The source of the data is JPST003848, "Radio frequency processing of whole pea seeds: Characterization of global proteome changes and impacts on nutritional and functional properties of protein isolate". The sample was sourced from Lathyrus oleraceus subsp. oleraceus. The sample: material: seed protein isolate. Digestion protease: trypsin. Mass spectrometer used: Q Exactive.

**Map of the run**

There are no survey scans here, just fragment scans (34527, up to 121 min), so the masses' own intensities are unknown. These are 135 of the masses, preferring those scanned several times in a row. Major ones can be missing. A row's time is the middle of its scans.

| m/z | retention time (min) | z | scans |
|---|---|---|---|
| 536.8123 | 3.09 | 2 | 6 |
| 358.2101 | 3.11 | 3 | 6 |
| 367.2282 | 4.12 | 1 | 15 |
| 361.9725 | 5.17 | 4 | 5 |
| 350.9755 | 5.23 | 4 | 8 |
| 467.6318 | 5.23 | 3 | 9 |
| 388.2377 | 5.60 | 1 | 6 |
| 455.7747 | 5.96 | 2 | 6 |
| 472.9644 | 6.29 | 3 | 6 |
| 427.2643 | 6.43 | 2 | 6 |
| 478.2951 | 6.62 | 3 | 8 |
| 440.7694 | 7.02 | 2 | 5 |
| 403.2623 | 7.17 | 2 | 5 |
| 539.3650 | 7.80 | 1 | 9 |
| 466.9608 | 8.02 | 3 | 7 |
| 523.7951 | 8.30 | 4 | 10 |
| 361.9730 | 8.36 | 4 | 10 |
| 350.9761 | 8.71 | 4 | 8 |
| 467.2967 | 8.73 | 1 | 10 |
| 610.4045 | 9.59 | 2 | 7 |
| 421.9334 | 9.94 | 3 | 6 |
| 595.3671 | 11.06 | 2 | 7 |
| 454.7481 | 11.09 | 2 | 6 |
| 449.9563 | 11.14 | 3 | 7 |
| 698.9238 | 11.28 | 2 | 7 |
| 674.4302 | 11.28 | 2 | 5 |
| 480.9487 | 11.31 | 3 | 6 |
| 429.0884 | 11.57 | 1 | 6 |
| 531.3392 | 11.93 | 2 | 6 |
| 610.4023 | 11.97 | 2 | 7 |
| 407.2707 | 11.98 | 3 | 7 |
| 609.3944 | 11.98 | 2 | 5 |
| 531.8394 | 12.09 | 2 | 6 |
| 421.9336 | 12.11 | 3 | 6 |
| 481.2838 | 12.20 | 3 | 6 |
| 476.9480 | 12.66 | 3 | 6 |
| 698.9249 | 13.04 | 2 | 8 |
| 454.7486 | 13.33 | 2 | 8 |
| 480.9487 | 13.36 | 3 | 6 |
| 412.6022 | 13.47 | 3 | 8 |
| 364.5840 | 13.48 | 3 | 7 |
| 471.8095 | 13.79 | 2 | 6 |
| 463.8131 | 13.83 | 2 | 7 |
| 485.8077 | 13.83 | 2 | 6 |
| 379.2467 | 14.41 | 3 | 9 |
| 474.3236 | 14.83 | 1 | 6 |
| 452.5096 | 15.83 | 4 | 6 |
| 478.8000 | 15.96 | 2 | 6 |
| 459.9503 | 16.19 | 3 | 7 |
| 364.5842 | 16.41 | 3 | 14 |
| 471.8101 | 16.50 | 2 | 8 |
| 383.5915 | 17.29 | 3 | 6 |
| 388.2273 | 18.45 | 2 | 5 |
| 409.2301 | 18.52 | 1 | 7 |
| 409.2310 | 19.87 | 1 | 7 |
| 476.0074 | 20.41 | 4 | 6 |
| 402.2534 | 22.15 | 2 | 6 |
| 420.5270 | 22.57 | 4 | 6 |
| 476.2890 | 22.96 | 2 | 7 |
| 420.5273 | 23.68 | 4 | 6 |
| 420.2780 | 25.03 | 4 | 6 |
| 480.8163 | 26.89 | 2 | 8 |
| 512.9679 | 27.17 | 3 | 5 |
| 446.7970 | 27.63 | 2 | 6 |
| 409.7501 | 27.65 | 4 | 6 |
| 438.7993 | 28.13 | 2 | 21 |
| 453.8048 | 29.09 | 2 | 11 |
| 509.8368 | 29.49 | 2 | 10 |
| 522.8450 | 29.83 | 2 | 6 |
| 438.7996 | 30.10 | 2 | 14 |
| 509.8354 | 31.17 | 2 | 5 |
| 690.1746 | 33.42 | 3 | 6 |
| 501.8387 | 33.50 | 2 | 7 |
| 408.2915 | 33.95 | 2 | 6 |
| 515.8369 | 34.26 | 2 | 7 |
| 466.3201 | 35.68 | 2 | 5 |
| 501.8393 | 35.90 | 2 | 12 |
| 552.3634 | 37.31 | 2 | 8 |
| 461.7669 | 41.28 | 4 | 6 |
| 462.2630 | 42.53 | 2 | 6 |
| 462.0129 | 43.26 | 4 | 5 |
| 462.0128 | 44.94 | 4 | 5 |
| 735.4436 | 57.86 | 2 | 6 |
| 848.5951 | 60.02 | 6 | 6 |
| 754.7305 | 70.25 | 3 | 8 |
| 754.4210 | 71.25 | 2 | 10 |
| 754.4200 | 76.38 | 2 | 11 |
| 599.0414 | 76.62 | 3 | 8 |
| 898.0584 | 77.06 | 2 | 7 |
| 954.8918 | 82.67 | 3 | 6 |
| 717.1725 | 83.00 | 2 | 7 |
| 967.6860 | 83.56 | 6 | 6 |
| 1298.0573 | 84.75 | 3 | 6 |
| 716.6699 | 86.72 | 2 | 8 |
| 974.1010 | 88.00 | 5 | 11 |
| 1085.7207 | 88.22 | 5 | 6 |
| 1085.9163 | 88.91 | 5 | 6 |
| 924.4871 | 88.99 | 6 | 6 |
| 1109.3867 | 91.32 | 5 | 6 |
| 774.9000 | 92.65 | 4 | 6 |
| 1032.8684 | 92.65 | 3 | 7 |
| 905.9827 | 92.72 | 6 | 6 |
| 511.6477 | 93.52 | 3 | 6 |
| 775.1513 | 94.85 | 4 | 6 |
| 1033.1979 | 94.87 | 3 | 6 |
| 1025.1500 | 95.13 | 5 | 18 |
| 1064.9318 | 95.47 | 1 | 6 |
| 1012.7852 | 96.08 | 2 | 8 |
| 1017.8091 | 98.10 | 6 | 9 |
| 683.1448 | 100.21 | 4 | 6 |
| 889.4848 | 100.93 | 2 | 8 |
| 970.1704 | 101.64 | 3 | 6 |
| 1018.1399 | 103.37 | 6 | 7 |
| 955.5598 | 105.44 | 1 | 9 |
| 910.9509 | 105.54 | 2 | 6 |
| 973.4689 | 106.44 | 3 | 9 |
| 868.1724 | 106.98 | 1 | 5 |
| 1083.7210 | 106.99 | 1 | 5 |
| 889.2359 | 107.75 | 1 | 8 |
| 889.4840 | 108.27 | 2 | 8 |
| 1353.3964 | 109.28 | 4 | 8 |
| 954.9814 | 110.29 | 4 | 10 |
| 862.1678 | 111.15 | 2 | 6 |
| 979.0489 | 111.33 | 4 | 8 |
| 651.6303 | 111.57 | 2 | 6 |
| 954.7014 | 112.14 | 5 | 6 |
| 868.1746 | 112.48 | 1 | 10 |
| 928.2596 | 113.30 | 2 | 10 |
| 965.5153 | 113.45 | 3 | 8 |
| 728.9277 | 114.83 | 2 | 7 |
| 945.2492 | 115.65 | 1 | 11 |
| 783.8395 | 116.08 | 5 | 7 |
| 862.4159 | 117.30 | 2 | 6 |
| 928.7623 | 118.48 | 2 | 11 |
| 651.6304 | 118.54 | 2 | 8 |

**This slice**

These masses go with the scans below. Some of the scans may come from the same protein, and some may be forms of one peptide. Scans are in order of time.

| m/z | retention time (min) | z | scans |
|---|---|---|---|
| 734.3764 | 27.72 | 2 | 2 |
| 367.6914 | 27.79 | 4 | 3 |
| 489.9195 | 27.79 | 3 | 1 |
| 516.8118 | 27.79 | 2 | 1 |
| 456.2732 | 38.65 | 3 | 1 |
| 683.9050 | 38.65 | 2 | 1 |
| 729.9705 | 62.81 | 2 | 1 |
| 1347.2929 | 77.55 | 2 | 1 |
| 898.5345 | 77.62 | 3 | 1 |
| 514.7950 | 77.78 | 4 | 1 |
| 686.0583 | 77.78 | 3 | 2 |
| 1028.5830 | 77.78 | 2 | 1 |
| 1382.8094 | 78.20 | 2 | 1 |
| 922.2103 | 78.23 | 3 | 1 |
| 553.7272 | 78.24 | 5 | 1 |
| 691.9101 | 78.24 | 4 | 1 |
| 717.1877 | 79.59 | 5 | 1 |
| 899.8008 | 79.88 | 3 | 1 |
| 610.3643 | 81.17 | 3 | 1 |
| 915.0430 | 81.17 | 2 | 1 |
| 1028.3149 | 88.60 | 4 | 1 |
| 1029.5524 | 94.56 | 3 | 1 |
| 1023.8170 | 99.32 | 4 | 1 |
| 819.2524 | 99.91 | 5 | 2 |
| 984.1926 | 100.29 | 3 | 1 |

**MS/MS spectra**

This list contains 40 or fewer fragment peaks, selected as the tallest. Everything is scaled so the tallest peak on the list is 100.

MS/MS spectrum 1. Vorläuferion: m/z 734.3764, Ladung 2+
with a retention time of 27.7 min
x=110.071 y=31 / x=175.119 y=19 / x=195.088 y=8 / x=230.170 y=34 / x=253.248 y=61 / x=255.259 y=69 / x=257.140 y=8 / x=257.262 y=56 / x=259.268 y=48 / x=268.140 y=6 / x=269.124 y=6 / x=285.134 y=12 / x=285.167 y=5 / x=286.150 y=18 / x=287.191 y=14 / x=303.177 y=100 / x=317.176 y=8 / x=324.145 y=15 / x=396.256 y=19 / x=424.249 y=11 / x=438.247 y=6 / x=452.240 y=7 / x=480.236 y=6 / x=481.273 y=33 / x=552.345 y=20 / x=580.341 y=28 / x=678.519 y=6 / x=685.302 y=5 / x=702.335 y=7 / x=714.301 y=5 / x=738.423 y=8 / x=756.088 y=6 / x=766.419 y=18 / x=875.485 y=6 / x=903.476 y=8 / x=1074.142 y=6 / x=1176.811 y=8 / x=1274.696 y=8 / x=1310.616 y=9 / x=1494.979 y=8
Hits:
1) [+229.1629]-GHGVWHFDQR | almost certain
Fragment matches: 175.119 is y1, 303.177 is y2, 702.335 is y5, 287.191 is b1, 424.249 is b2, 481.273 is b3, 580.341 is b4, 766.419 is b5, 903.476 is b6, 452.240 is b6 2+, 285.167 is y2-H2O, 286.150 is y2-NH3, 685.302 is y5-NH3, 396.256 is a2, 552.345 is a4, 738.423 is a5, 875.485 is a6, 195.088 is int(HG), 257.140 is int(HF-CO), 285.134 is int(HF), 324.145 is int(WH), 480.236 is int(HGVW), 110.071 is immonium H, 230.170 is tag ion

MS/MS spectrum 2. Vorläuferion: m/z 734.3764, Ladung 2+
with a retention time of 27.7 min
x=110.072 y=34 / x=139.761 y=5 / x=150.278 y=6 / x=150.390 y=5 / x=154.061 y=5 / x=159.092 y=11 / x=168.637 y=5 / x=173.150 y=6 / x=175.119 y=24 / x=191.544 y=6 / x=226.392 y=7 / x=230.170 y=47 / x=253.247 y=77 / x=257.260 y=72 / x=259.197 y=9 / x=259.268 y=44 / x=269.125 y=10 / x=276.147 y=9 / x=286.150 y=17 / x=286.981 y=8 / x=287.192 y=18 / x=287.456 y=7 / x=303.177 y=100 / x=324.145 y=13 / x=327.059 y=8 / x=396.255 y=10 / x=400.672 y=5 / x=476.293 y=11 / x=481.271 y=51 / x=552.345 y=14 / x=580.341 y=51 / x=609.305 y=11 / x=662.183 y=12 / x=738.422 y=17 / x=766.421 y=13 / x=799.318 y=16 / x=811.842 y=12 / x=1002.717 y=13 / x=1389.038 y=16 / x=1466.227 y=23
Same precursor as scan 1 and at about the same time. Recurring here: scan 1's b1, b3, b4, b5, y1 and y2.
Hits:
1) [+229.1629]-GHGVWHFDQR | almost certain
Fragment matches: 175.119 is y1, 303.177 is y2, 287.192 is b1, 481.271 is b3, 580.341 is b4, 766.421 is b5, 286.150 is y2-NH3, 259.197 is a1, 396.255 is a2, 552.345 is a4, 738.422 is a5, 324.145 is int(WH), 110.072 is immonium H, 159.092 is immonium W, 230.170 is tag ion

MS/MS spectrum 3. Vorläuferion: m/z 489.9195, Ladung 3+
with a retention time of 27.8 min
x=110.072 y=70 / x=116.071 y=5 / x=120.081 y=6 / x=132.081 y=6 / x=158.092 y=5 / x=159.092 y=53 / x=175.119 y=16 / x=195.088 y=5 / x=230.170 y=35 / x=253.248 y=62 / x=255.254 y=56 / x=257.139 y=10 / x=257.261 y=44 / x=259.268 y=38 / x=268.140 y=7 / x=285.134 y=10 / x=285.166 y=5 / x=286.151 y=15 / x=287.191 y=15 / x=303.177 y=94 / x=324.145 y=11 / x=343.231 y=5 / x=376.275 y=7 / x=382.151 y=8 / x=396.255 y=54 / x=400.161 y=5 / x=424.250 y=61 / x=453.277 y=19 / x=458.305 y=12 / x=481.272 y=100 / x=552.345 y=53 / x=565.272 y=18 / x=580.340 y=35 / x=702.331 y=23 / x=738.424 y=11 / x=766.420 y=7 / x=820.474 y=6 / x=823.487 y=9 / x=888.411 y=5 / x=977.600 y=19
The same neutral mass as scan 1, at another charge and at about the same time. Recurring here: that scan's b1, b2, b3, b4, b5, y1, y2 and y5.
Hits:
1) [+229.1629]-GHGVWHFDQR | almost certain
Fragment matches: 175.119 is y1, 303.177 is y2, 565.272 is y4, 702.331 is y5, 888.411 is y6, 287.191 is b1, 424.250 is b2, 481.272 is b3, 580.340 is b4, 766.420 is b5, 158.092 is y1-NH3, 285.166 is y2-H2O, 286.151 is y2-NH3, 396.255 is a2, 453.277 is a3, 552.345 is a4, 738.424 is a5, 195.088 is int(HG), 257.139 is int(HF-CO), 285.134 is int(HF), 324.145 is int(WH), 400.161 is int(HFD), 110.072 is immonium H, 120.081 is immonium F, 159.092 is immonium W, 230.170 is tag ion

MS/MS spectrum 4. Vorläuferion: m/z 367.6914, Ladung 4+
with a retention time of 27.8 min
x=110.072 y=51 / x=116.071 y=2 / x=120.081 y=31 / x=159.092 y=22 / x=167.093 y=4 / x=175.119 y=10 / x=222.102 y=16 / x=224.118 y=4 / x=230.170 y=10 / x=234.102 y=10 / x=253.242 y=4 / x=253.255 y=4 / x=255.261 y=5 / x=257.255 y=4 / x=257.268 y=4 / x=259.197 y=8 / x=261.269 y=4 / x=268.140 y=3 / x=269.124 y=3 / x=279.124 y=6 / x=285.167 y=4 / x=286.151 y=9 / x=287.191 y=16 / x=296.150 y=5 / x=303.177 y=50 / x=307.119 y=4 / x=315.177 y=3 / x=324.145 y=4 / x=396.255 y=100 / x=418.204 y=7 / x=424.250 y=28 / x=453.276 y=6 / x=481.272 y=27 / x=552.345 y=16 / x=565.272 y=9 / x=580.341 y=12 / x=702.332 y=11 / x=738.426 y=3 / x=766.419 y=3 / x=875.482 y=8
The same neutral mass as scan 3, at another charge and at about the same time. Shared peaks include that scan's b2, b3, b4, b5, y1, y2, y4 and y5.
Hits:
1) [+229.1629]-GHGVWHFDQR | almost certain
Fragment matches: 175.119 is y1, 303.177 is y2, 418.204 is y3, 565.272 is y4, 702.332 is y5, 287.191 is b1, 424.250 is b2, 481.272 is b3, 580.341 is b4, 766.419 is b5, 285.167 is y2-H2O, 286.151 is y2-NH3, 259.197 is a1, 396.255 is a2, 453.276 is a3, 552.345 is a4, 738.426 is a5, 296.150 is int(WH-CO), 324.145 is int(WH), 110.072 is immonium H, 120.081 is immonium F, 159.092 is immonium W, 230.170 is tag ion

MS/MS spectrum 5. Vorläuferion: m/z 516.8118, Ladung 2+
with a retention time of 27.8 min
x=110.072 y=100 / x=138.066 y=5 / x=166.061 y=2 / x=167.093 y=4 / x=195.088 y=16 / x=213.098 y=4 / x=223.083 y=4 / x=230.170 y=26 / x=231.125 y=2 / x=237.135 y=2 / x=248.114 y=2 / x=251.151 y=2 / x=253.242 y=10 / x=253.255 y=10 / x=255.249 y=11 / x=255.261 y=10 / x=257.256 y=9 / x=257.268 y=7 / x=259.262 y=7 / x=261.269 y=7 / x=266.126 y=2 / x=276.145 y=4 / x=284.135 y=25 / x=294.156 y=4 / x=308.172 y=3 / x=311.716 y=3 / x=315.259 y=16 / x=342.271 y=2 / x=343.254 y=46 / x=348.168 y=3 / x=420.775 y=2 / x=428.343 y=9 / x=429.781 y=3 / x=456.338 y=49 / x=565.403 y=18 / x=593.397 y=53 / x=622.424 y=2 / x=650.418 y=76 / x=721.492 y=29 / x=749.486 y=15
Hits:
1) [+229.1629]-LLHGVHGA | highly likely
Fragment matches: 284.135 is y3, 343.254 is b1, 456.338 is b2, 593.397 is b3, 650.418 is b4, 749.486 is b5, 266.126 is y3-H2O, 315.259 is a1, 428.343 is a2, 565.403 is a3, 622.424 is a4, 721.492 is a5, 167.093 is int(HG-CO), 195.088 is int(HG), 237.135 is int(VH), 251.151 is int(LH), 294.156 is int(HGV), 308.172 is int(LHG), 110.072 is immonium H, 230.170 is tag ion

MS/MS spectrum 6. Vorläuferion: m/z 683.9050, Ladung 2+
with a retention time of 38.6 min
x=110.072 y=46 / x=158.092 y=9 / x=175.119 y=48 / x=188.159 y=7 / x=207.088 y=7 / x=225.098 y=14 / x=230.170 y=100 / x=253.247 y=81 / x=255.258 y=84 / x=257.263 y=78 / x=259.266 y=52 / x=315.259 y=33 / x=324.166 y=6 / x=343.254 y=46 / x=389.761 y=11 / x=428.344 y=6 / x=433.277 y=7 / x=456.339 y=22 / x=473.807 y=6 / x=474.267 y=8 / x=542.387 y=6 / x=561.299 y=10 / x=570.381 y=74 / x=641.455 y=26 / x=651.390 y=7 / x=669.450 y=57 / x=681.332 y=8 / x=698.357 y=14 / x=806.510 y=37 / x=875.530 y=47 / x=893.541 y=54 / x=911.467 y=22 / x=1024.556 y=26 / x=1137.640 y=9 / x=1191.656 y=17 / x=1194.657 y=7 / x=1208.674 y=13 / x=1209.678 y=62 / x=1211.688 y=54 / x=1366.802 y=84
Hits:
1) [+229.1629]-LLNVHSVAER | almost certain
Fragment matches: 175.119 is y1, 474.267 is y4, 561.299 is y5, 698.357 is y6, 911.467 is y8, 1024.556 is y9, 343.254 is b1, 456.339 is b2, 570.381 is b3, 669.450 is b4, 806.510 is b5, 893.541 is b6, 158.092 is y1-NH3, 681.332 is y6-NH3, 875.530 is b6-H2O, 315.259 is a1, 428.344 is a2, 542.387 is a3, 641.455 is a4, 1366.802 is precursor, 207.088 is int(HS-H2O), 225.098 is int(HS), 324.166 is int(VHS), 110.072 is immonium H, 230.170 is tag ion

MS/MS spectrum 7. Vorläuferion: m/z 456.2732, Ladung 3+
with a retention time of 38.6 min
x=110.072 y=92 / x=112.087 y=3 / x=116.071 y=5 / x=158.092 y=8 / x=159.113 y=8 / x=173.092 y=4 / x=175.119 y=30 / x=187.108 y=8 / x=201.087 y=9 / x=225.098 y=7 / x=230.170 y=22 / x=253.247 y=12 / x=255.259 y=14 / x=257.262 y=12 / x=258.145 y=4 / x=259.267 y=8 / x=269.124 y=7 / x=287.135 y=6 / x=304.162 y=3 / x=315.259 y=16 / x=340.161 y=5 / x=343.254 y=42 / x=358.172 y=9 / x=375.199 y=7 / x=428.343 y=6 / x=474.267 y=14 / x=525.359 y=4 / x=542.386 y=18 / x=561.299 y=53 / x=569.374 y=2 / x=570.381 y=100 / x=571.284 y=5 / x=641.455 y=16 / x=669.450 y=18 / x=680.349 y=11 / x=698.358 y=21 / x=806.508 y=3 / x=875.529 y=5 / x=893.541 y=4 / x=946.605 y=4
The same neutral mass as scan 6, in a different charge state and at about the same time. Shared peaks include scan 6's b3, b4, b5, b6, y1, y4, y5 and y6.
Hits:
1) [+229.1629]-LLNVHSVAER | almost certain
Fragment matches: 175.119 is y1, 304.162 is y2, 375.199 is y3, 474.267 is y4, 561.299 is y5, 698.358 is y6, 343.254 is b1, 570.381 is b3, 669.450 is b4, 806.508 is b5, 893.541 is b6, 158.092 is y1-NH3, 287.135 is y2-NH3, 358.172 is y3-NH3, 680.349 is y6-H2O, 875.529 is b6-H2O, 315.259 is a1, 428.343 is a2, 542.386 is a3, 641.455 is a4, 159.113 is int(SV-CO), 173.092 is int(AE-CO), 187.108 is int(SV), 201.087 is int(AE), 225.098 is int(HS), 258.145 is int(SVA), 110.072 is immonium H, 112.087 is immonium R-NH3, 230.170 is tag ion

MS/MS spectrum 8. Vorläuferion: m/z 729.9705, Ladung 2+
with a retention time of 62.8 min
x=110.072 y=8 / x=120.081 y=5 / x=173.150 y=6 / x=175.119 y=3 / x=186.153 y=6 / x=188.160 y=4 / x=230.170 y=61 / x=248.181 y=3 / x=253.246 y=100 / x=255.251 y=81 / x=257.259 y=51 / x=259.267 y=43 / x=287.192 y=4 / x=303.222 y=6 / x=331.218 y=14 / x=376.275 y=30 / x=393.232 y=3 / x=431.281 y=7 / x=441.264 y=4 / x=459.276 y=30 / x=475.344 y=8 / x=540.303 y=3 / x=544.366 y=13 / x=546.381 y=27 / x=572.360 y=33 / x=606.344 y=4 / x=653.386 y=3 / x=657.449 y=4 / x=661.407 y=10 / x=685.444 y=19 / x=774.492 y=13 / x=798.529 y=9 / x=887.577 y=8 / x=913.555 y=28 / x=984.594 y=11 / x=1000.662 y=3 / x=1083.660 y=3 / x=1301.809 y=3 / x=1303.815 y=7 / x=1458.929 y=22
Hits:
1) [+229.1629]-TQLILDAVK[+229.1629] | almost certain
Fragment matches: 376.275 is y1, 475.344 is y2, 546.381 is y3, 661.407 is y4, 774.492 is y5, 887.577 is y6, 1000.662 is y7, 331.218 is b1, 459.276 is b2, 572.360 is b3, 685.444 is b4, 798.529 is b5, 913.555 is b6, 984.594 is b7, 1083.660 is b8, 441.264 is b2-H2O, 303.222 is a1, 431.281 is a2, 544.366 is a3, 657.449 is a4, 1458.929 is precursor, 230.170 is tag ion

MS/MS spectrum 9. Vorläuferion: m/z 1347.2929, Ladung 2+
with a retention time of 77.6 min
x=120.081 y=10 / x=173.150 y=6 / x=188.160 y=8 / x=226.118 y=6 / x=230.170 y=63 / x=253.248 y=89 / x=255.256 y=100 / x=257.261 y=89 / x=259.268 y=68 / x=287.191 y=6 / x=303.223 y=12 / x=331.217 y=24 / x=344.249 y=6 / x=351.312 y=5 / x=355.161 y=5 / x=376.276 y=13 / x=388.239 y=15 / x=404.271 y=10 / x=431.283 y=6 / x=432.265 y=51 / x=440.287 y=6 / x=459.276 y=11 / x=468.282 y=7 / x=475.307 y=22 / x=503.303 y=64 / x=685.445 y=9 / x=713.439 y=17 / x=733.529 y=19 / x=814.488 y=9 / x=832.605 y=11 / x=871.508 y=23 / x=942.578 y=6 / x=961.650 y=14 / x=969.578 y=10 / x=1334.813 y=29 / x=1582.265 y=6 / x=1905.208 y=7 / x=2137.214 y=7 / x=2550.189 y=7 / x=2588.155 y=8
Hits:
1) [+229.1629]-TTAPLTGVIFEPFEEVK[+229.1629]K[+229.1629] | almost certain
Fragment matches: 376.276 is y1, 733.529 is y2, 832.605 is y3, 961.650 is y4, 1334.813 is y7, 331.217 is b1, 432.265 is b2, 503.303 is b3, 713.439 is b5, 814.488 is b6, 871.508 is b7, 303.223 is a1, 404.271 is a2, 475.307 is a3, 685.445 is a5, 468.282 is int(PLTGV), 120.081 is immonium F, 230.170 is tag ion

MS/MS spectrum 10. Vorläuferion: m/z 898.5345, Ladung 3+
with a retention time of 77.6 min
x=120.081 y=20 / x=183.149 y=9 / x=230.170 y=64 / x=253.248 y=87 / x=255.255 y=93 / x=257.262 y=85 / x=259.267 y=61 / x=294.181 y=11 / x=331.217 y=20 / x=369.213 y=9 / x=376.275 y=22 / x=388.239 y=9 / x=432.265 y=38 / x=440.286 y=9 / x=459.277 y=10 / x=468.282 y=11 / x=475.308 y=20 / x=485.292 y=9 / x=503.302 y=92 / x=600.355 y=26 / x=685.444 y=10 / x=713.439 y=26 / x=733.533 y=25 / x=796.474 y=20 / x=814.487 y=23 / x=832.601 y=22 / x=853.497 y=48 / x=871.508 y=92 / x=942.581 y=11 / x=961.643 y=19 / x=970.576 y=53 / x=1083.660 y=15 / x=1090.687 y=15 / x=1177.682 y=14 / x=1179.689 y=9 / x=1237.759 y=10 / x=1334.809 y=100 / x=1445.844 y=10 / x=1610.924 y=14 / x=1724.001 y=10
Same neutral mass as scan 9, in a different charge state and at about the same time. The peaks in common include that scan's b5, b6, b7, y1, y2, y3, y4 and y7.
Hits:
1) [+229.1629]-TTAPLTGVIFEPFEEVK[+229.1629]K[+229.1629] | almost certain
Fragment matches: 376.275 is y1, 733.533 is y2, 832.601 is y3, 961.643 is y4, 1090.687 is y5, 1237.759 is y6, 1334.809 is y7, 1610.924 is y9, 1724.001 is y10, 331.217 is b1, 432.265 is b2, 503.302 is b3, 600.355 is b4, 713.439 is b5, 814.487 is b6, 871.508 is b7, 970.576 is b8, 1083.660 is b9, 1445.844 is y8-H2O, 485.292 is b3-H2O, 796.474 is b6-H2O, 853.497 is b7-H2O, 475.308 is a3, 685.444 is a5, 942.581 is a8, 369.213 is int(PLTG), 468.282 is int(PLTGV), 120.081 is immonium F, 230.170 is tag ion

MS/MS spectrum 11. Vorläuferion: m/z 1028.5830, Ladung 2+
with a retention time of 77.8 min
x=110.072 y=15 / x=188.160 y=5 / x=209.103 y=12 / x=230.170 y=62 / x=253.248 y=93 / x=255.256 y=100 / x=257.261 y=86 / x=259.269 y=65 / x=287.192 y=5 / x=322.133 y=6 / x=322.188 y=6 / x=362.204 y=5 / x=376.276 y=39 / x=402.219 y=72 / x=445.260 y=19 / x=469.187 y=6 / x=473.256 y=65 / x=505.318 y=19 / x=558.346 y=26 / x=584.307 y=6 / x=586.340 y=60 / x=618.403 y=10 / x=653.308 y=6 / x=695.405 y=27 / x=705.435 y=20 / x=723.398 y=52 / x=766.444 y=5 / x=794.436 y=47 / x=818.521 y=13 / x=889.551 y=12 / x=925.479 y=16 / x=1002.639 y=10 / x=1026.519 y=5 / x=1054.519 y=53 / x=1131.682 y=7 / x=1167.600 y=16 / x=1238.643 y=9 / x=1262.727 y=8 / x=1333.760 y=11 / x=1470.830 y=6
Hits:
1) [+229.1629]-GDALHAMELALSLEK[+229.1629] | almost certain
Fragment matches: 376.276 is y1, 505.318 is y2, 618.403 is y3, 705.435 is y4, 818.521 is y5, 889.551 is y6, 1002.639 is y7, 1131.682 is y8, 1262.727 is y9, 1333.760 is y10, 1470.830 is y11, 287.192 is b1, 402.219 is b2, 473.256 is b3, 586.340 is b4, 723.398 is b5, 794.436 is b6, 925.479 is b7, 1054.519 is b8, 1167.600 is b9, 584.307 is b9 2+, 1238.643 is b10, 445.260 is a3, 558.346 is a4, 695.405 is a5, 766.444 is a6, 1026.519 is a8, 209.103 is int(HA), 322.188 is int(ALH), 469.187 is int(HAME), 110.072 is immonium H, 230.170 is tag ion

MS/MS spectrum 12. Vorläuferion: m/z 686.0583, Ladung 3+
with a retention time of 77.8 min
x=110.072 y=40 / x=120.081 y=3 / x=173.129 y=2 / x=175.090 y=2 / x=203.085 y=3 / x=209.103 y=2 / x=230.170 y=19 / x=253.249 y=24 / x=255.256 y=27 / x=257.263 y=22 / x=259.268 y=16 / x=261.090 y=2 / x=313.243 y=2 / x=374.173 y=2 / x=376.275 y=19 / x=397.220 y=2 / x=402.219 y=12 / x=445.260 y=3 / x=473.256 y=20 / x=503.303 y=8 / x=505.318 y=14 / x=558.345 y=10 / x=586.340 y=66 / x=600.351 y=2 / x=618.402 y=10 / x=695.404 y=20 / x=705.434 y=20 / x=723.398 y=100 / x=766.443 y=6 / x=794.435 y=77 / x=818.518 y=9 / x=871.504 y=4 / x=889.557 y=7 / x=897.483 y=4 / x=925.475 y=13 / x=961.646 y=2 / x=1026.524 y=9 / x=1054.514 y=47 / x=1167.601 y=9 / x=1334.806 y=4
Same neutral mass as scan 11, at another charge and at about the same time. Shared peaks include that scan's b8, b9, y1, y2, y3, y4, y5 and y6.
Hits:
1) [+229.1629]-GDALHAMELALSLEK[+229.1629] | almost certain
Fragment matches: 376.275 is y1, 505.318 is y2, 618.402 is y3, 705.434 is y4, 818.518 is y5, 889.557 is y6, 402.219 is b2, 473.256 is b3, 586.340 is b4, 723.398 is b5, 794.435 is b6, 925.475 is b7, 1054.514 is b8, 1167.601 is b9, 445.260 is a3, 558.345 is a4, 695.404 is a5, 766.443 is a6, 897.483 is a7, 1026.524 is a8, 175.090 is int(AM-CO), 203.085 is int(AM), 209.103 is int(HA), 261.090 is int(ME), 374.173 is int(MEL), 110.072 is immonium H, 230.170 is tag ion

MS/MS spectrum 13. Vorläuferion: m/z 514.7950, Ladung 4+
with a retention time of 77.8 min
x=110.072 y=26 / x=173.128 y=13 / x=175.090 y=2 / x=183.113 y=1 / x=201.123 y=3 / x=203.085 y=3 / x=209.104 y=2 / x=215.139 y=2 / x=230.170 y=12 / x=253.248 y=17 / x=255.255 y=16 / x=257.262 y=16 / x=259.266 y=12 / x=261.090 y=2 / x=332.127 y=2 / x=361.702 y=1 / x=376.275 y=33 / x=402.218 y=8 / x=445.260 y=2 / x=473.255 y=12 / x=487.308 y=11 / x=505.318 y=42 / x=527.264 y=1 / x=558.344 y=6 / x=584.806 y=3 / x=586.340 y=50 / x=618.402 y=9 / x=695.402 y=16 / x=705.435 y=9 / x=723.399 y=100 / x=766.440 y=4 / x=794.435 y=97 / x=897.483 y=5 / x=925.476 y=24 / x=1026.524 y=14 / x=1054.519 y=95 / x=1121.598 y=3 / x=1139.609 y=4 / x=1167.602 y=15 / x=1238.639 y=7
Same neutral mass as scan 11, at another charge and at about the same time. Shared peaks include scan 11's b7, b8, b9, b10, y1, y2, y3 and y4.
Hits:
1) [+229.1629]-GDALHAMELALSLEK[+229.1629] | almost certain
Fragment matches: 376.275 is y1, 505.318 is y2, 618.402 is y3, 705.435 is y4, 402.218 is b2, 473.255 is b3, 586.340 is b4, 723.399 is b5, 794.435 is b6, 925.476 is b7, 1054.519 is b8, 1167.602 is b9, 1238.639 is b10, 487.308 is y2-H2O, 445.260 is a3, 558.344 is a4, 695.402 is a5, 766.440 is a6, 897.483 is a7, 1026.524 is a8, 1139.609 is a9, 173.128 is int(LS-CO), 175.090 is int(AM-CO), 183.113 is int(LS-H2O), 201.123 is int(LS), 203.085 is int(AM), 209.104 is int(HA), 261.090 is int(ME), 332.127 is int(AME), 110.072 is immonium H, 230.170 is tag ion

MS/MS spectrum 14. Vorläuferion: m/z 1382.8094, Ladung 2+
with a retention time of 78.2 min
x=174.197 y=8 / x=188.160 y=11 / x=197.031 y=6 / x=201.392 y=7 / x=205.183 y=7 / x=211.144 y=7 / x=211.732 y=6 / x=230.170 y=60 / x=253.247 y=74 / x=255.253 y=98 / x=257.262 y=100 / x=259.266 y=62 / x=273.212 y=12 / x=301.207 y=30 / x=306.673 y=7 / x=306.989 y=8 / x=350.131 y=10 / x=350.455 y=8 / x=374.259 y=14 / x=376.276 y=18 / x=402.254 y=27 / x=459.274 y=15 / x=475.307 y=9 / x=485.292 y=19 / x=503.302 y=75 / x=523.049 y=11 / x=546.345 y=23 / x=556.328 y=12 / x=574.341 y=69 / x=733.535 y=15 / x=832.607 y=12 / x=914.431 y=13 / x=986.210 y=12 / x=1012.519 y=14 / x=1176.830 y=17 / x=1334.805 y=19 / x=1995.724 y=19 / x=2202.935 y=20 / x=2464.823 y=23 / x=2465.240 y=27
Compared with scan 10, this peptide measures about 71.02 Da heavier. Recurring here: that scan's y1, y2, y3 and y7.
Hits:
1) [+229.1629]-ATTAPLTGVIFEPFEEVK[+229.1629]K[+229.1629] | highly likely
Fragment matches: 376.276 is y1, 733.535 is y2, 832.607 is y3, 1334.805 is y7, 301.207 is b1, 402.254 is b2, 503.302 is b3, 574.341 is b4, 485.292 is b3-H2O, 556.328 is b4-H2O, 273.212 is a1, 374.259 is a2, 475.307 is a3, 546.345 is a4, 230.170 is tag ion

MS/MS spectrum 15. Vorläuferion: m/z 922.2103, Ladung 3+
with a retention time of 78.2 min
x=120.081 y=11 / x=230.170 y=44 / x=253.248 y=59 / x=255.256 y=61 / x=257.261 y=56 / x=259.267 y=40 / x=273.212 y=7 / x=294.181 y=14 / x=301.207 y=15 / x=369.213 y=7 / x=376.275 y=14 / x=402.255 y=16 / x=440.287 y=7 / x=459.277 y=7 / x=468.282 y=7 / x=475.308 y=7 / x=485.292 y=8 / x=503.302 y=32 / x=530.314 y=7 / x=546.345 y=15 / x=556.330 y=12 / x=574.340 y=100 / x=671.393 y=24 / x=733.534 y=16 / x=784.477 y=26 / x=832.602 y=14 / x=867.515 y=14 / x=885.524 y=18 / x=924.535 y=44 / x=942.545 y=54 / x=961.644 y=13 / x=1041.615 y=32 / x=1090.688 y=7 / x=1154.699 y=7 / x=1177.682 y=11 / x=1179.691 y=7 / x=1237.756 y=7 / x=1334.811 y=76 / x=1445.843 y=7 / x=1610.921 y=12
The same neutral mass as scan 14, in a different charge state and at about the same time. The peaks in common include that scan's b1, b2, b3, b4, y1, y2, y3 and y7.
Hits:
1) [+229.1629]-ATTAPLTGVIFEPFEEVK[+229.1629]K[+229.1629] | almost certain
Fragment matches: 376.275 is y1, 733.534 is y2, 832.602 is y3, 961.644 is y4, 1090.688 is y5, 1237.756 is y6, 1334.811 is y7, 1610.921 is y9, 301.207 is b1, 402.255 is b2, 503.302 is b3, 574.340 is b4, 671.393 is b5, 784.477 is b6, 885.524 is b7, 942.545 is b8, 1041.615 is b9, 1154.699 is b10, 1445.843 is y8-H2O, 485.292 is b3-H2O, 556.330 is b4-H2O, 867.515 is b7-H2O, 924.535 is b8-H2O, 273.212 is a1, 475.308 is a3, 546.345 is a4, 369.213 is int(PLTG), 468.282 is int(PLTGV), 120.081 is immonium F, 230.170 is tag ion

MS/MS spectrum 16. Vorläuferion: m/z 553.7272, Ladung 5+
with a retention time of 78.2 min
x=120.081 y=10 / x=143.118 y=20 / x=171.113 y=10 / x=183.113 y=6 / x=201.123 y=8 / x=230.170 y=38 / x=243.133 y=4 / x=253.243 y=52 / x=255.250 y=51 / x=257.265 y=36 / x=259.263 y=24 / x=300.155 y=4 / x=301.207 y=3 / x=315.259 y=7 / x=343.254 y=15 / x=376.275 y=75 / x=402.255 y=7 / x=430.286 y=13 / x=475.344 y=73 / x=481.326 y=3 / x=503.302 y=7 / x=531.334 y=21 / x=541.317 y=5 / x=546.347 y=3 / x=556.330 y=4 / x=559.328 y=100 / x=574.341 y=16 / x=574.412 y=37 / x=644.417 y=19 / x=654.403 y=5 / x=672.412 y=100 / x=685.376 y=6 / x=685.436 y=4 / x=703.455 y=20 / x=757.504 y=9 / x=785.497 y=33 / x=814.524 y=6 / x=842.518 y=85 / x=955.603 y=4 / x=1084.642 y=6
The same neutral mass as scan 14, at another charge and at about the same time. The peaks in common include that scan's b1, b2, b3, b4 and y1.
Hits:
1) [+229.1629]-ATTAPLTGVIFEPFEEVK[+229.1629]K[+229.1629] | more likely than not
Fragment matches: 376.275 is y1, 481.326 is y4 2+, 301.207 is b1, 402.255 is b2, 503.302 is b3, 574.341 is b4, 556.330 is b4-H2O, 546.347 is a4, 120.081 is immonium F, 230.170 is tag ion

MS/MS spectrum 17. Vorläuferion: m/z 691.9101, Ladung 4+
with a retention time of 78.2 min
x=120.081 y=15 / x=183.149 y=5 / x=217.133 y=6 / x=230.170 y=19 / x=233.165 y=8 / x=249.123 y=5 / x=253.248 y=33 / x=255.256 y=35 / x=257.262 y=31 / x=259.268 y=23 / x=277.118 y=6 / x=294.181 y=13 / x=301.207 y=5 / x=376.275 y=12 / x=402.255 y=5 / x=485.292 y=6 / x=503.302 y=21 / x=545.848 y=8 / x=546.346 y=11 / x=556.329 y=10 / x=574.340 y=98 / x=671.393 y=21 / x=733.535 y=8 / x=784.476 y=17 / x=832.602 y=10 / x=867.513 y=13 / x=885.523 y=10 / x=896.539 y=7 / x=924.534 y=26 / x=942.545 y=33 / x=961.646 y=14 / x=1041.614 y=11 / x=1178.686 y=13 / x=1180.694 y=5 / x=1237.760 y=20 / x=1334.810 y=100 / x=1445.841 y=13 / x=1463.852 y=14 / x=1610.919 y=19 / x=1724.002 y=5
The same neutral mass as scan 15, at another charge and at about the same time. Shared peaks include scan 15's b9, y1, y2, y3, y4, y6, y7 and y9.
Hits:
1) [+229.1629]-ATTAPLTGVIFEPFEEVK[+229.1629]K[+229.1629] | almost certain
Fragment matches: 376.275 is y1, 733.535 is y2, 832.602 is y3, 961.646 is y4, 545.848 is y5 2+, 1237.760 is y6, 1334.810 is y7, 1463.852 is y8, 1610.919 is y9, 1724.002 is y10, 301.207 is b1, 402.255 is b2, 503.302 is b3, 574.340 is b4, 671.393 is b5, 784.476 is b6, 885.523 is b7, 942.545 is b8, 1041.614 is b9, 1445.841 is y8-H2O, 485.292 is b3-H2O, 556.329 is b4-H2O, 867.513 is b7-H2O, 924.534 is b8-H2O, 546.346 is a4, 249.123 is int(FE-CO), 277.118 is int(FE), 120.081 is immonium F, 230.170 is tag ion

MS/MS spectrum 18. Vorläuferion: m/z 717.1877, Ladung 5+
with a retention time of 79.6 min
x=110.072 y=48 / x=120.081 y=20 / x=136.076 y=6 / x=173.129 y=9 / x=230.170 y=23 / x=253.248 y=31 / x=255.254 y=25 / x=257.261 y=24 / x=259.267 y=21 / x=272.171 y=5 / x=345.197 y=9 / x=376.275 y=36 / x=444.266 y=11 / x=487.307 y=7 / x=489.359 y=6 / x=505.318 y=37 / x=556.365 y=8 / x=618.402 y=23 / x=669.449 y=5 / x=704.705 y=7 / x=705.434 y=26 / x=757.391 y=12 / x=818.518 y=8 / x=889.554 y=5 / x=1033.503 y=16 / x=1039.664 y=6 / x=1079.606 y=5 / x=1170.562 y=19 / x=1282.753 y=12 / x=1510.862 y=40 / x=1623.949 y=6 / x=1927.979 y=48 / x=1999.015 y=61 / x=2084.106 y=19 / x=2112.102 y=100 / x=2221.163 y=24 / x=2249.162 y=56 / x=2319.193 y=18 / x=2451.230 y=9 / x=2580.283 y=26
Compared with scan 12, this peptide measures about 1525.75 Da heavier. Shared peaks include scan 12's y1, y2, y3, y4, y5 and y6. Moved by the same mass: that scan's b2 to 1927.979 (b13 here), b3 to 1999.015 (b14 here), b4 to 2112.102 (b15 here), b5 to 2249.162 (b16 here), b7 to 2451.230 (b18 here).
Hits:
1) [+229.1629]-DVPSEFEHVEK[+229.1629]GDALHAMELALSLEK[+229.1629] | almost certain
Fragment matches: 376.275 is y1, 505.318 is y2, 618.402 is y3, 705.434 is y4, 818.518 is y5, 889.554 is y6, 345.197 is b1, 444.266 is b2, 757.391 is b5, 1033.503 is b7, 1170.562 is b8, 1927.979 is b13, 1999.015 is b14, 2112.102 is b15, 704.705 is b15 3+, 2249.162 is b16, 2451.230 is b18, 2580.283 is b19, 487.307 is y2-H2O, 2084.106 is a15, 2221.163 is a16, 110.072 is immonium H, 120.081 is immonium F, 230.170 is tag ion
Looks chimeric with: [+229.1629]-K[+229.1629]NPQLQDLDIFVNYVEIK[+229.1629] [z=4] - 489.359 is y2, 1039.664 is b5, 1282.753 is b7, 1510.862 is b9, 1623.949 is b10

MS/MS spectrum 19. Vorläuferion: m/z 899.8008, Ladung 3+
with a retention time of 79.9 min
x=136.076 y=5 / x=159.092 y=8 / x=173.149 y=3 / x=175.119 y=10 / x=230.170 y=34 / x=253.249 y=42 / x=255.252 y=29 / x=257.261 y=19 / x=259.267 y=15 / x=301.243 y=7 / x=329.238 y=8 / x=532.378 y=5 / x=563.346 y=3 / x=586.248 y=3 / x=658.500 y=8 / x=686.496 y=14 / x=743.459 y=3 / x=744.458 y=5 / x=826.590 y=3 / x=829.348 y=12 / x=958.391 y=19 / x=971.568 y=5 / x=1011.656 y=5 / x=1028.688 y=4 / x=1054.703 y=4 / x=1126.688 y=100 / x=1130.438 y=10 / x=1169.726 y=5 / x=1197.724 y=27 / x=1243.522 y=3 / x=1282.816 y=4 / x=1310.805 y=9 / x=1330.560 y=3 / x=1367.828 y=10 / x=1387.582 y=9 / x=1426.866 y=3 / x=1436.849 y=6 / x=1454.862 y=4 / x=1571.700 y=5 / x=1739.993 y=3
Hits:
1) [+229.1629]-VK[+229.1629]PDLDALGSLGDEGWYC[+45.9877]VR | highly likely
Fragment matches: 175.119 is y1, 586.248 is y4, 829.348 is y6, 958.391 is y7, 1130.438 is y9, 1243.522 is y10, 1330.560 is y11, 1387.582 is y12, 1571.700 is y14, 329.238 is b1, 686.496 is b2, 1011.656 is b5, 1126.688 is b6, 1197.724 is b7, 1310.805 is b8, 1367.828 is b9, 1454.862 is b10, 1739.993 is b13, 1436.849 is b10-H2O, 301.243 is a1, 658.500 is a2, 1169.726 is a7, 1282.816 is a8, 1426.866 is a10, 136.076 is immonium Y, 159.092 is immonium W, 230.170 is tag ion

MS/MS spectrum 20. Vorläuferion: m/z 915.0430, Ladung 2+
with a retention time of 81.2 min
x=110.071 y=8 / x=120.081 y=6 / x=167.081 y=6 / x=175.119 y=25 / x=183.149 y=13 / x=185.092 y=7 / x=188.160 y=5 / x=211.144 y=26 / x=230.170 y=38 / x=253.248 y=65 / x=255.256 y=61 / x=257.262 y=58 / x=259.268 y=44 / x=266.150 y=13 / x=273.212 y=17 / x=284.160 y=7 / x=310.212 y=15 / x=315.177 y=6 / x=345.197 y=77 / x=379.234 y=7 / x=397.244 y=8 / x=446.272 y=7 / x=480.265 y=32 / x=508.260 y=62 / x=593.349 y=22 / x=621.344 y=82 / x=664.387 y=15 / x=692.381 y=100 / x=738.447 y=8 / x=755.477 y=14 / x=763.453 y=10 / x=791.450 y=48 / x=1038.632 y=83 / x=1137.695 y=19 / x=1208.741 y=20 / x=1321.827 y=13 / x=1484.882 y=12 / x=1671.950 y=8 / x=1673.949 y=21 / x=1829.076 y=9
Hits:
1) [+229.1629]-DYLAVPSVPLVSLAR | almost certain
Fragment matches: 175.119 is y1, 446.272 is y4, 755.477 is y7, 1038.632 is y10, 1137.695 is y11, 1208.741 is y12, 1321.827 is y13, 1484.882 is y14, 345.197 is b1, 508.260 is b2, 621.344 is b3, 692.381 is b4, 791.450 is b5, 738.447 is y7-NH3, 480.265 is a2, 593.349 is a3, 664.387 is a4, 763.453 is a5, 1829.076 is precursor, 167.081 is int(PS-H2O), 183.149 is int(PL-CO), 185.092 is int(PS), 211.144 is int(PL), 266.150 is int(VPS-H2O), 284.160 is int(VPS), 310.212 is int(VPL), 397.244 is int(SVPL), 230.170 is tag ion

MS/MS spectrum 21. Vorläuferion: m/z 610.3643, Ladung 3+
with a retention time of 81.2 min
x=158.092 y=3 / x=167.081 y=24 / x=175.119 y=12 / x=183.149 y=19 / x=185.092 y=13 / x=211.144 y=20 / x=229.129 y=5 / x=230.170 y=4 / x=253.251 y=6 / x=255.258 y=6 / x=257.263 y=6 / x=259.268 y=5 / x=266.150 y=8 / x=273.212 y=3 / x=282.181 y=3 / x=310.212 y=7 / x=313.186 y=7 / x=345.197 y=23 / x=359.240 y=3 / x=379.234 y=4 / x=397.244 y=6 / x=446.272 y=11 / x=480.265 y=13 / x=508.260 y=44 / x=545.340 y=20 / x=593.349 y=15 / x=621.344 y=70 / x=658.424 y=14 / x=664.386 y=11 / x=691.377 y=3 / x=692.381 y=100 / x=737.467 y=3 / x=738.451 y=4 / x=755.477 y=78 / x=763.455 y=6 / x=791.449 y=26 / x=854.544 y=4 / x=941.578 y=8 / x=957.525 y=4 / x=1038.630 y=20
Same neutral mass as scan 20, at another charge and at about the same time. The peaks in common include scan 20's b2, b3, b4, b5, y1, y4, y7 and y10.
Hits:
1) [+229.1629]-DYLAVPSVPLVSLAR | almost certain
Fragment matches: 175.119 is y1, 359.240 is y3, 446.272 is y4, 545.340 is y5, 658.424 is y6, 755.477 is y7, 854.544 is y8, 941.578 is y9, 1038.630 is y10, 345.197 is b1, 508.260 is b2, 621.344 is b3, 692.381 is b4, 791.449 is b5, 158.092 is y1-NH3, 229.129 is y2-NH3, 737.467 is y7-H2O, 738.451 is y7-NH3, 957.525 is b7-H2O, 480.265 is a2, 593.349 is a3, 664.386 is a4, 763.455 is a5, 167.081 is int(PS-H2O), 183.149 is int(PL-CO), 185.092 is int(PS), 211.144 is int(PL), 310.212 is int(VPL), 397.244 is int(SVPL), 230.170 is tag ion

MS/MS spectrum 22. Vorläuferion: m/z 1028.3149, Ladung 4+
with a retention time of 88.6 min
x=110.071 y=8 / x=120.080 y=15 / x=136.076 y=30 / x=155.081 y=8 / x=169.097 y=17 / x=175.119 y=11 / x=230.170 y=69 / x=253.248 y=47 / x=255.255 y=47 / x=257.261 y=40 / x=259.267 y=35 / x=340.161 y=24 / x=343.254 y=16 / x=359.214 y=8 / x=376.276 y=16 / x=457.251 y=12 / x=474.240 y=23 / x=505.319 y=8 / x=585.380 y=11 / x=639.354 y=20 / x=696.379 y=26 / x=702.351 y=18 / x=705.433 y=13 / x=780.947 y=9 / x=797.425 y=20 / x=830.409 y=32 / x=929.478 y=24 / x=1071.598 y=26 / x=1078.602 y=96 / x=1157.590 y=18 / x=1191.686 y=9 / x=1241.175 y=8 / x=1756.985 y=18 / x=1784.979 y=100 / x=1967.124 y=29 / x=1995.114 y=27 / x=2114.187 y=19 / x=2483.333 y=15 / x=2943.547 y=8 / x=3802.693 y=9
Hits:
1) [+229.1629]-LQSIVTPLSEFDHADK[+229.1629]GDALYAM[+15.9949]ELALSLEK[+229.1629] via the M+2 peak | about even
2) [+229.1629]-EK[+229.1629]PPTGFMFEK[+229.1629]EQM[+15.9949]K[+229.1629]GLYFNQSPSK[+229.1629] | less likely
Fragment matches for the leading candidate: 376.276 is y1, 505.319 is y2, 705.433 is y4, 343.254 is b1, 2483.333 is b19, 110.071 is immonium H, 120.080 is immonium F, 136.076 is immonium Y, 230.170 is tag ion

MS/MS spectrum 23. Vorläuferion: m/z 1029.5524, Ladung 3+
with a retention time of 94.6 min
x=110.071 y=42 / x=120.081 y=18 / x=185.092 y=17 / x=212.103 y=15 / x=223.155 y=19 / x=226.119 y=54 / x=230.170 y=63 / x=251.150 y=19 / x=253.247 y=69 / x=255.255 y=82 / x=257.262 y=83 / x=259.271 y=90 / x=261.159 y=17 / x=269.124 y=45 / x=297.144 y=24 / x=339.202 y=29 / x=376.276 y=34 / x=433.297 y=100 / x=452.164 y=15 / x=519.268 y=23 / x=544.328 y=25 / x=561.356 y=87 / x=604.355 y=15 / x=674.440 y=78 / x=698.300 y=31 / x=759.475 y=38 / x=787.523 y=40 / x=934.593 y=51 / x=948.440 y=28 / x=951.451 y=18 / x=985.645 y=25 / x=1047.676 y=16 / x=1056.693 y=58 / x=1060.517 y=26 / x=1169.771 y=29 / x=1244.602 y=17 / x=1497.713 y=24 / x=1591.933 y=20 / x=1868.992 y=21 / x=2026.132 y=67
Hits: no peptide assigned

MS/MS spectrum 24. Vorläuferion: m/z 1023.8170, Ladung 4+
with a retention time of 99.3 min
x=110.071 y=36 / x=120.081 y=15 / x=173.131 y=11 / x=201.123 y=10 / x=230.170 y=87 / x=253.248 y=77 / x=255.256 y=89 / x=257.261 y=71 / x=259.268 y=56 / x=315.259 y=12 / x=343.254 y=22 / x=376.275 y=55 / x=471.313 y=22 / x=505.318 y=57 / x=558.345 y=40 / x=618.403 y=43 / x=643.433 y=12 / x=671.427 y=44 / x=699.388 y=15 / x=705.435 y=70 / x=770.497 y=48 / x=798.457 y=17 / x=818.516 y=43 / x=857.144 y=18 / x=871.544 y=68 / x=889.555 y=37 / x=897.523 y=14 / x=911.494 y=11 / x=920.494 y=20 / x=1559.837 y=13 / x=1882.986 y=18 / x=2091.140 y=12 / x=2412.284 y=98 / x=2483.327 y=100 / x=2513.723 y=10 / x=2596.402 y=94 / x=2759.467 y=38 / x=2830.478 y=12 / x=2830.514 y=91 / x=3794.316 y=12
Hits:
1) [+229.1629]-LQSIVTPLSEFDHADK[+229.1629]GDALYAMELALSLEK[+229.1629] | almost certain
Fragment matches: 376.275 is y1, 505.318 is y2, 618.403 is y3, 705.435 is y4, 818.516 is y5, 889.555 is y6, 343.254 is b1, 471.313 is b2, 558.345 is b3, 671.427 is b4, 770.497 is b5, 871.544 is b6, 1882.986 is b15, 2412.284 is b18, 2483.327 is b19, 2596.402 is b20, 2759.467 is b21, 920.494 is b21 3+, 2830.514 is b22, 315.259 is a1, 643.433 is a4, 201.123 is int(SI), 110.071 is immonium H, 120.081 is immonium F, 230.170 is tag ion

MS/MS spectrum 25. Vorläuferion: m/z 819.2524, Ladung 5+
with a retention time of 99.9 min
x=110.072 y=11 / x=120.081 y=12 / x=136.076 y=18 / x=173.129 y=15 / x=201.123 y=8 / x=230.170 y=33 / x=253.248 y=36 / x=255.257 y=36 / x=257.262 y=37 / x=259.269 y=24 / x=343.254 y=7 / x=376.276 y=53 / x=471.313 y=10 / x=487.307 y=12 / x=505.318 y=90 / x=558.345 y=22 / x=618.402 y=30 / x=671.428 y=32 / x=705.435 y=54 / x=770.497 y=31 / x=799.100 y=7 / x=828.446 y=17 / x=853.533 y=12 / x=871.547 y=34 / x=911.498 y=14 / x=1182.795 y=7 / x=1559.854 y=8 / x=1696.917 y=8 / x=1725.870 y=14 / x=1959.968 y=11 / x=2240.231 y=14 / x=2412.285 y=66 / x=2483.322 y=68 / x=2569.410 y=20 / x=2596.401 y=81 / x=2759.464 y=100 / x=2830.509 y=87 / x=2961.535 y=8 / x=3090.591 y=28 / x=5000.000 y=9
The same neutral mass as scan 24, in a different charge state. Recurring here: scan 24's b19, b20, b21, b22, y1, y2, y3 and y4.
Hits:
1) [+229.1629]-LQSIVTPLSEFDHADK[+229.1629]GDALYAMELALSLEK[+229.1629] | almost certain
Fragment matches: 376.276 is y1, 505.318 is y2, 618.402 is y3, 705.435 is y4, 343.254 is b1, 471.313 is b2, 558.345 is b3, 671.428 is b4, 770.497 is b5, 871.547 is b6, 1559.854 is b12, 1696.917 is b13, 2240.231 is b16, 2412.285 is b18, 2483.322 is b19, 828.446 is b19 3+, 2596.401 is b20, 2759.464 is b21, 2830.509 is b22, 2961.535 is b23, 3090.591 is b24, 487.307 is y2-H2O, 853.533 is b6-H2O, 173.129 is int(SI-CO), 201.123 is int(SI), 110.072 is immonium H, 120.081 is immonium F, 136.076 is immonium Y, 230.170 is tag ion

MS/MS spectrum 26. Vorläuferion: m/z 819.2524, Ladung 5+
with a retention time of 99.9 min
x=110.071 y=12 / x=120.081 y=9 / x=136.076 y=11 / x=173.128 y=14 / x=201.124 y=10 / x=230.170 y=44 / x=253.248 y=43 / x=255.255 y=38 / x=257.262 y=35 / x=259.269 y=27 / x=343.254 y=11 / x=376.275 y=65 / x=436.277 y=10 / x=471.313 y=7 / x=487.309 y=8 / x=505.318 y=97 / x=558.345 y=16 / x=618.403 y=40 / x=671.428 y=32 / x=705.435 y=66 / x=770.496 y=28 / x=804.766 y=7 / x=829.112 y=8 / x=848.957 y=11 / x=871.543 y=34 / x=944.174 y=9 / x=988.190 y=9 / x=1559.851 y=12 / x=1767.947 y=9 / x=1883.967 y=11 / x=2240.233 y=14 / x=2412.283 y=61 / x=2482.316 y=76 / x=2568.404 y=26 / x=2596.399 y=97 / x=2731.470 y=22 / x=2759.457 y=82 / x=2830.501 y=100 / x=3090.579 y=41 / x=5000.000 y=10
The same precursor as scan 25 and at about the same time. Recurring here: that scan's b20, b21, b22, b24, y1, y2, y3 and y4.
Hits:
1) [+229.1629]-LQSIVTPLSEFDHADK[+229.1629]GDALYAMELALSLEK[+229.1629] | almost certain
Fragment matches: 376.275 is y1, 505.318 is y2, 618.403 is y3, 705.435 is y4, 343.254 is b1, 471.313 is b2, 558.345 is b3, 671.428 is b4, 770.496 is b5, 871.543 is b6, 1559.851 is b12, 848.957 is b13 2+, 1767.947 is b14, 2240.233 is b16, 2412.283 is b18, 804.766 is b18 3+, 2596.399 is b20, 2759.457 is b21, 2830.501 is b22, 944.174 is b22 3+, 3090.579 is b24, 487.309 is y2-H2O, 436.277 is y6-H2O 2+, 2568.404 is a20, 2731.470 is a21, 173.128 is int(SI-CO), 201.124 is int(SI), 110.071 is immonium H, 120.081 is immonium F, 136.076 is immonium Y, 230.170 is tag ion

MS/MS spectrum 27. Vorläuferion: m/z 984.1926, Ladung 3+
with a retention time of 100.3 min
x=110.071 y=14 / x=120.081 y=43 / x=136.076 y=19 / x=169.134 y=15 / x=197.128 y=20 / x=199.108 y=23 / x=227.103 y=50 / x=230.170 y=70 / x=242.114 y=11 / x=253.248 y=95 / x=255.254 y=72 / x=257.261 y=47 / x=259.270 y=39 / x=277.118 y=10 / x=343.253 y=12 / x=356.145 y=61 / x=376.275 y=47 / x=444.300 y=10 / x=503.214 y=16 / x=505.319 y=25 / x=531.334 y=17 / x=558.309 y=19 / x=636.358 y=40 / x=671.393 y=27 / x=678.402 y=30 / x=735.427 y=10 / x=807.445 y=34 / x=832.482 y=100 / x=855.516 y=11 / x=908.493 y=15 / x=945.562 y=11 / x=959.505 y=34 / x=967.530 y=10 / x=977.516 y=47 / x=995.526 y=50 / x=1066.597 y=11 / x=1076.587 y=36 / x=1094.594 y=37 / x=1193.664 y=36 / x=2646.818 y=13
Hits:
1) [+229.1629]-LTSFETSVVPEEFFYIPVMEK[+229.1629] | almost certain
Fragment matches: 376.275 is y1, 505.319 is y2, 636.358 is y3, 735.427 is y4, 832.482 is y5, 945.562 is y6, 343.253 is b1, 444.300 is b2, 531.334 is b3, 678.402 is b4, 807.445 is b5, 908.493 is b6, 995.526 is b7, 1094.594 is b8, 1193.664 is b9, 977.516 is b7-H2O, 1076.587 is b8-H2O, 967.530 is a7, 1066.597 is a8, 169.134 is int(VP-CO), 197.128 is int(VP), 199.108 is int(PE-CO), 227.103 is int(PE), 277.118 is int(FE), 356.145 is int(PEE), 503.214 is int(PEEF), 120.081 is immonium F, 136.076 is immonium Y, 230.170 is tag ion

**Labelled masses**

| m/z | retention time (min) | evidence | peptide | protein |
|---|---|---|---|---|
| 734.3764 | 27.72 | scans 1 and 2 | [+229.1629]-GHGVWHFDQR | Ferritin-1, chloroplastic (P19975) |
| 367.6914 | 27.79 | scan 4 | [+229.1629]-GHGVWHFDQR | Ferritin-1, chloroplastic (P19975) |
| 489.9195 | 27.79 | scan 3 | [+229.1629]-GHGVWHFDQR | Ferritin-1, chloroplastic (P19975) |
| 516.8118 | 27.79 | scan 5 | [+229.1629]-LLHGVHGA | Ferritin-1, chloroplastic (P19975) |
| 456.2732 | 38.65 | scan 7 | [+229.1629]-LLNVHSVAER | Ferritin-1, chloroplastic (P19975) |
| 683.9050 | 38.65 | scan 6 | [+229.1629]-LLNVHSVAER | Ferritin-1, chloroplastic (P19975) |
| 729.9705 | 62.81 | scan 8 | [+229.1629]-TQLILDAVK[+229.1629] | Gfo/Idh/MocA-like oxidoreductase N-terminal domain-containing protein (A0A9D5GWY1) |
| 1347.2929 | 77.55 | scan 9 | [+229.1629]-TTAPLTGVIFEPFEEVK[+229.1629]K[+229.1629] | Ferritin-1, chloroplastic (P19975) |
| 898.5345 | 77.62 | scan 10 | [+229.1629]-TTAPLTGVIFEPFEEVK[+229.1629]K[+229.1629] | Ferritin-1, chloroplastic (P19975) |
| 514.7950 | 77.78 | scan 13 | [+229.1629]-GDALHAMELALSLEK[+229.1629] | a variant or close relative of Ferritin-1, chloroplastic (P19975) |
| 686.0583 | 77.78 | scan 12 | [+229.1629]-GDALHAMELALSLEK[+229.1629] | a variant or close relative of Ferritin-1, chloroplastic (P19975) |
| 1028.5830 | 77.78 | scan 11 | [+229.1629]-GDALHAMELALSLEK[+229.1629] | a variant or close relative of Ferritin-1, chloroplastic (P19975) |
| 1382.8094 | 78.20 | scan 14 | [+229.1629]-ATTAPLTGVIFEPFEEVK[+229.1629]K[+229.1629] | Ferritin-1, chloroplastic (P19975) |
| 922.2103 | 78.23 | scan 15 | [+229.1629]-ATTAPLTGVIFEPFEEVK[+229.1629]K[+229.1629] | Ferritin-1, chloroplastic (P19975) |
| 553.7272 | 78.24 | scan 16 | [+229.1629]-ATTAPLTGVIFEPFEEVK[+229.1629]K[+229.1629] (uncertain) | Ferritin-1, chloroplastic (P19975), if the peptide is right |
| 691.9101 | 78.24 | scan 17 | [+229.1629]-ATTAPLTGVIFEPFEEVK[+229.1629]K[+229.1629] | Ferritin-1, chloroplastic (P19975) |
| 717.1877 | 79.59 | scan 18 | [+229.1629]-DVPSEFEHVEK[+229.1629]GDALHAMELALSLEK[+229.1629] | a variant or close relative of Ferritin-1, chloroplastic (P19975) |
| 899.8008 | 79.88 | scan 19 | [+229.1629]-VK[+229.1629]PDLDALGSLGDEGWYC[+45.9877]VR | Gfo/Idh/MocA-like oxidoreductase N-terminal domain-containing protein (A0A9D5GWY1) |
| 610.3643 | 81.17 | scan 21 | [+229.1629]-DYLAVPSVPLVSLAR | Ferritin-1, chloroplastic (P19975) |
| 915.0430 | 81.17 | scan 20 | [+229.1629]-DYLAVPSVPLVSLAR | Ferritin-1, chloroplastic (P19975) |
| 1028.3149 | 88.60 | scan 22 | [+229.1629]-LQSIVTPLSEFDHADK[+229.1629]GDALYAM[+15.9949]ELALSLEK[+229.1629] via the M+2 peak (uncertain) | a variant or close relative of Ferritin-1, chloroplastic (P19975), if the peptide is right |
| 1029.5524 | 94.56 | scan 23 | no label | - |
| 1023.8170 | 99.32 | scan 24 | [+229.1629]-LQSIVTPLSEFDHADK[+229.1629]GDALYAMELALSLEK[+229.1629] | a variant or close relative of Ferritin-1, chloroplastic (P19975) |
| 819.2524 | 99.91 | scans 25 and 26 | [+229.1629]-LQSIVTPLSEFDHADK[+229.1629]GDALYAMELALSLEK[+229.1629] | a variant or close relative of Ferritin-1, chloroplastic (P19975) |
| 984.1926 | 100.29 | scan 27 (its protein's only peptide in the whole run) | [+229.1629]-LTSFETSVVPEEFFYIPVMEK[+229.1629] | phosphoribosylformylglycinamidine synthase (A0A9D4VG90) (rests on one peptide) |

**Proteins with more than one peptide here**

- Scans 1, 2, 3, 4, 5, 6, 7, 9, 10, 11, 12, 13, 14, 15, 17, 18, 20, 21, 24, 25 and 26: 9 peptides of Ferritin-1, chloroplastic (P19975) or of its close relatives. Scans 16 and 22 may belong here too.
- Scans 8 and 19: 2 peptides of Gfo/Idh/MocA-like oxidoreductase N-terminal domain-containing protein (KIW84_012615, A0A9D5GWY1). These scans cover residues 175-194 and 339-347 of its 361 residues.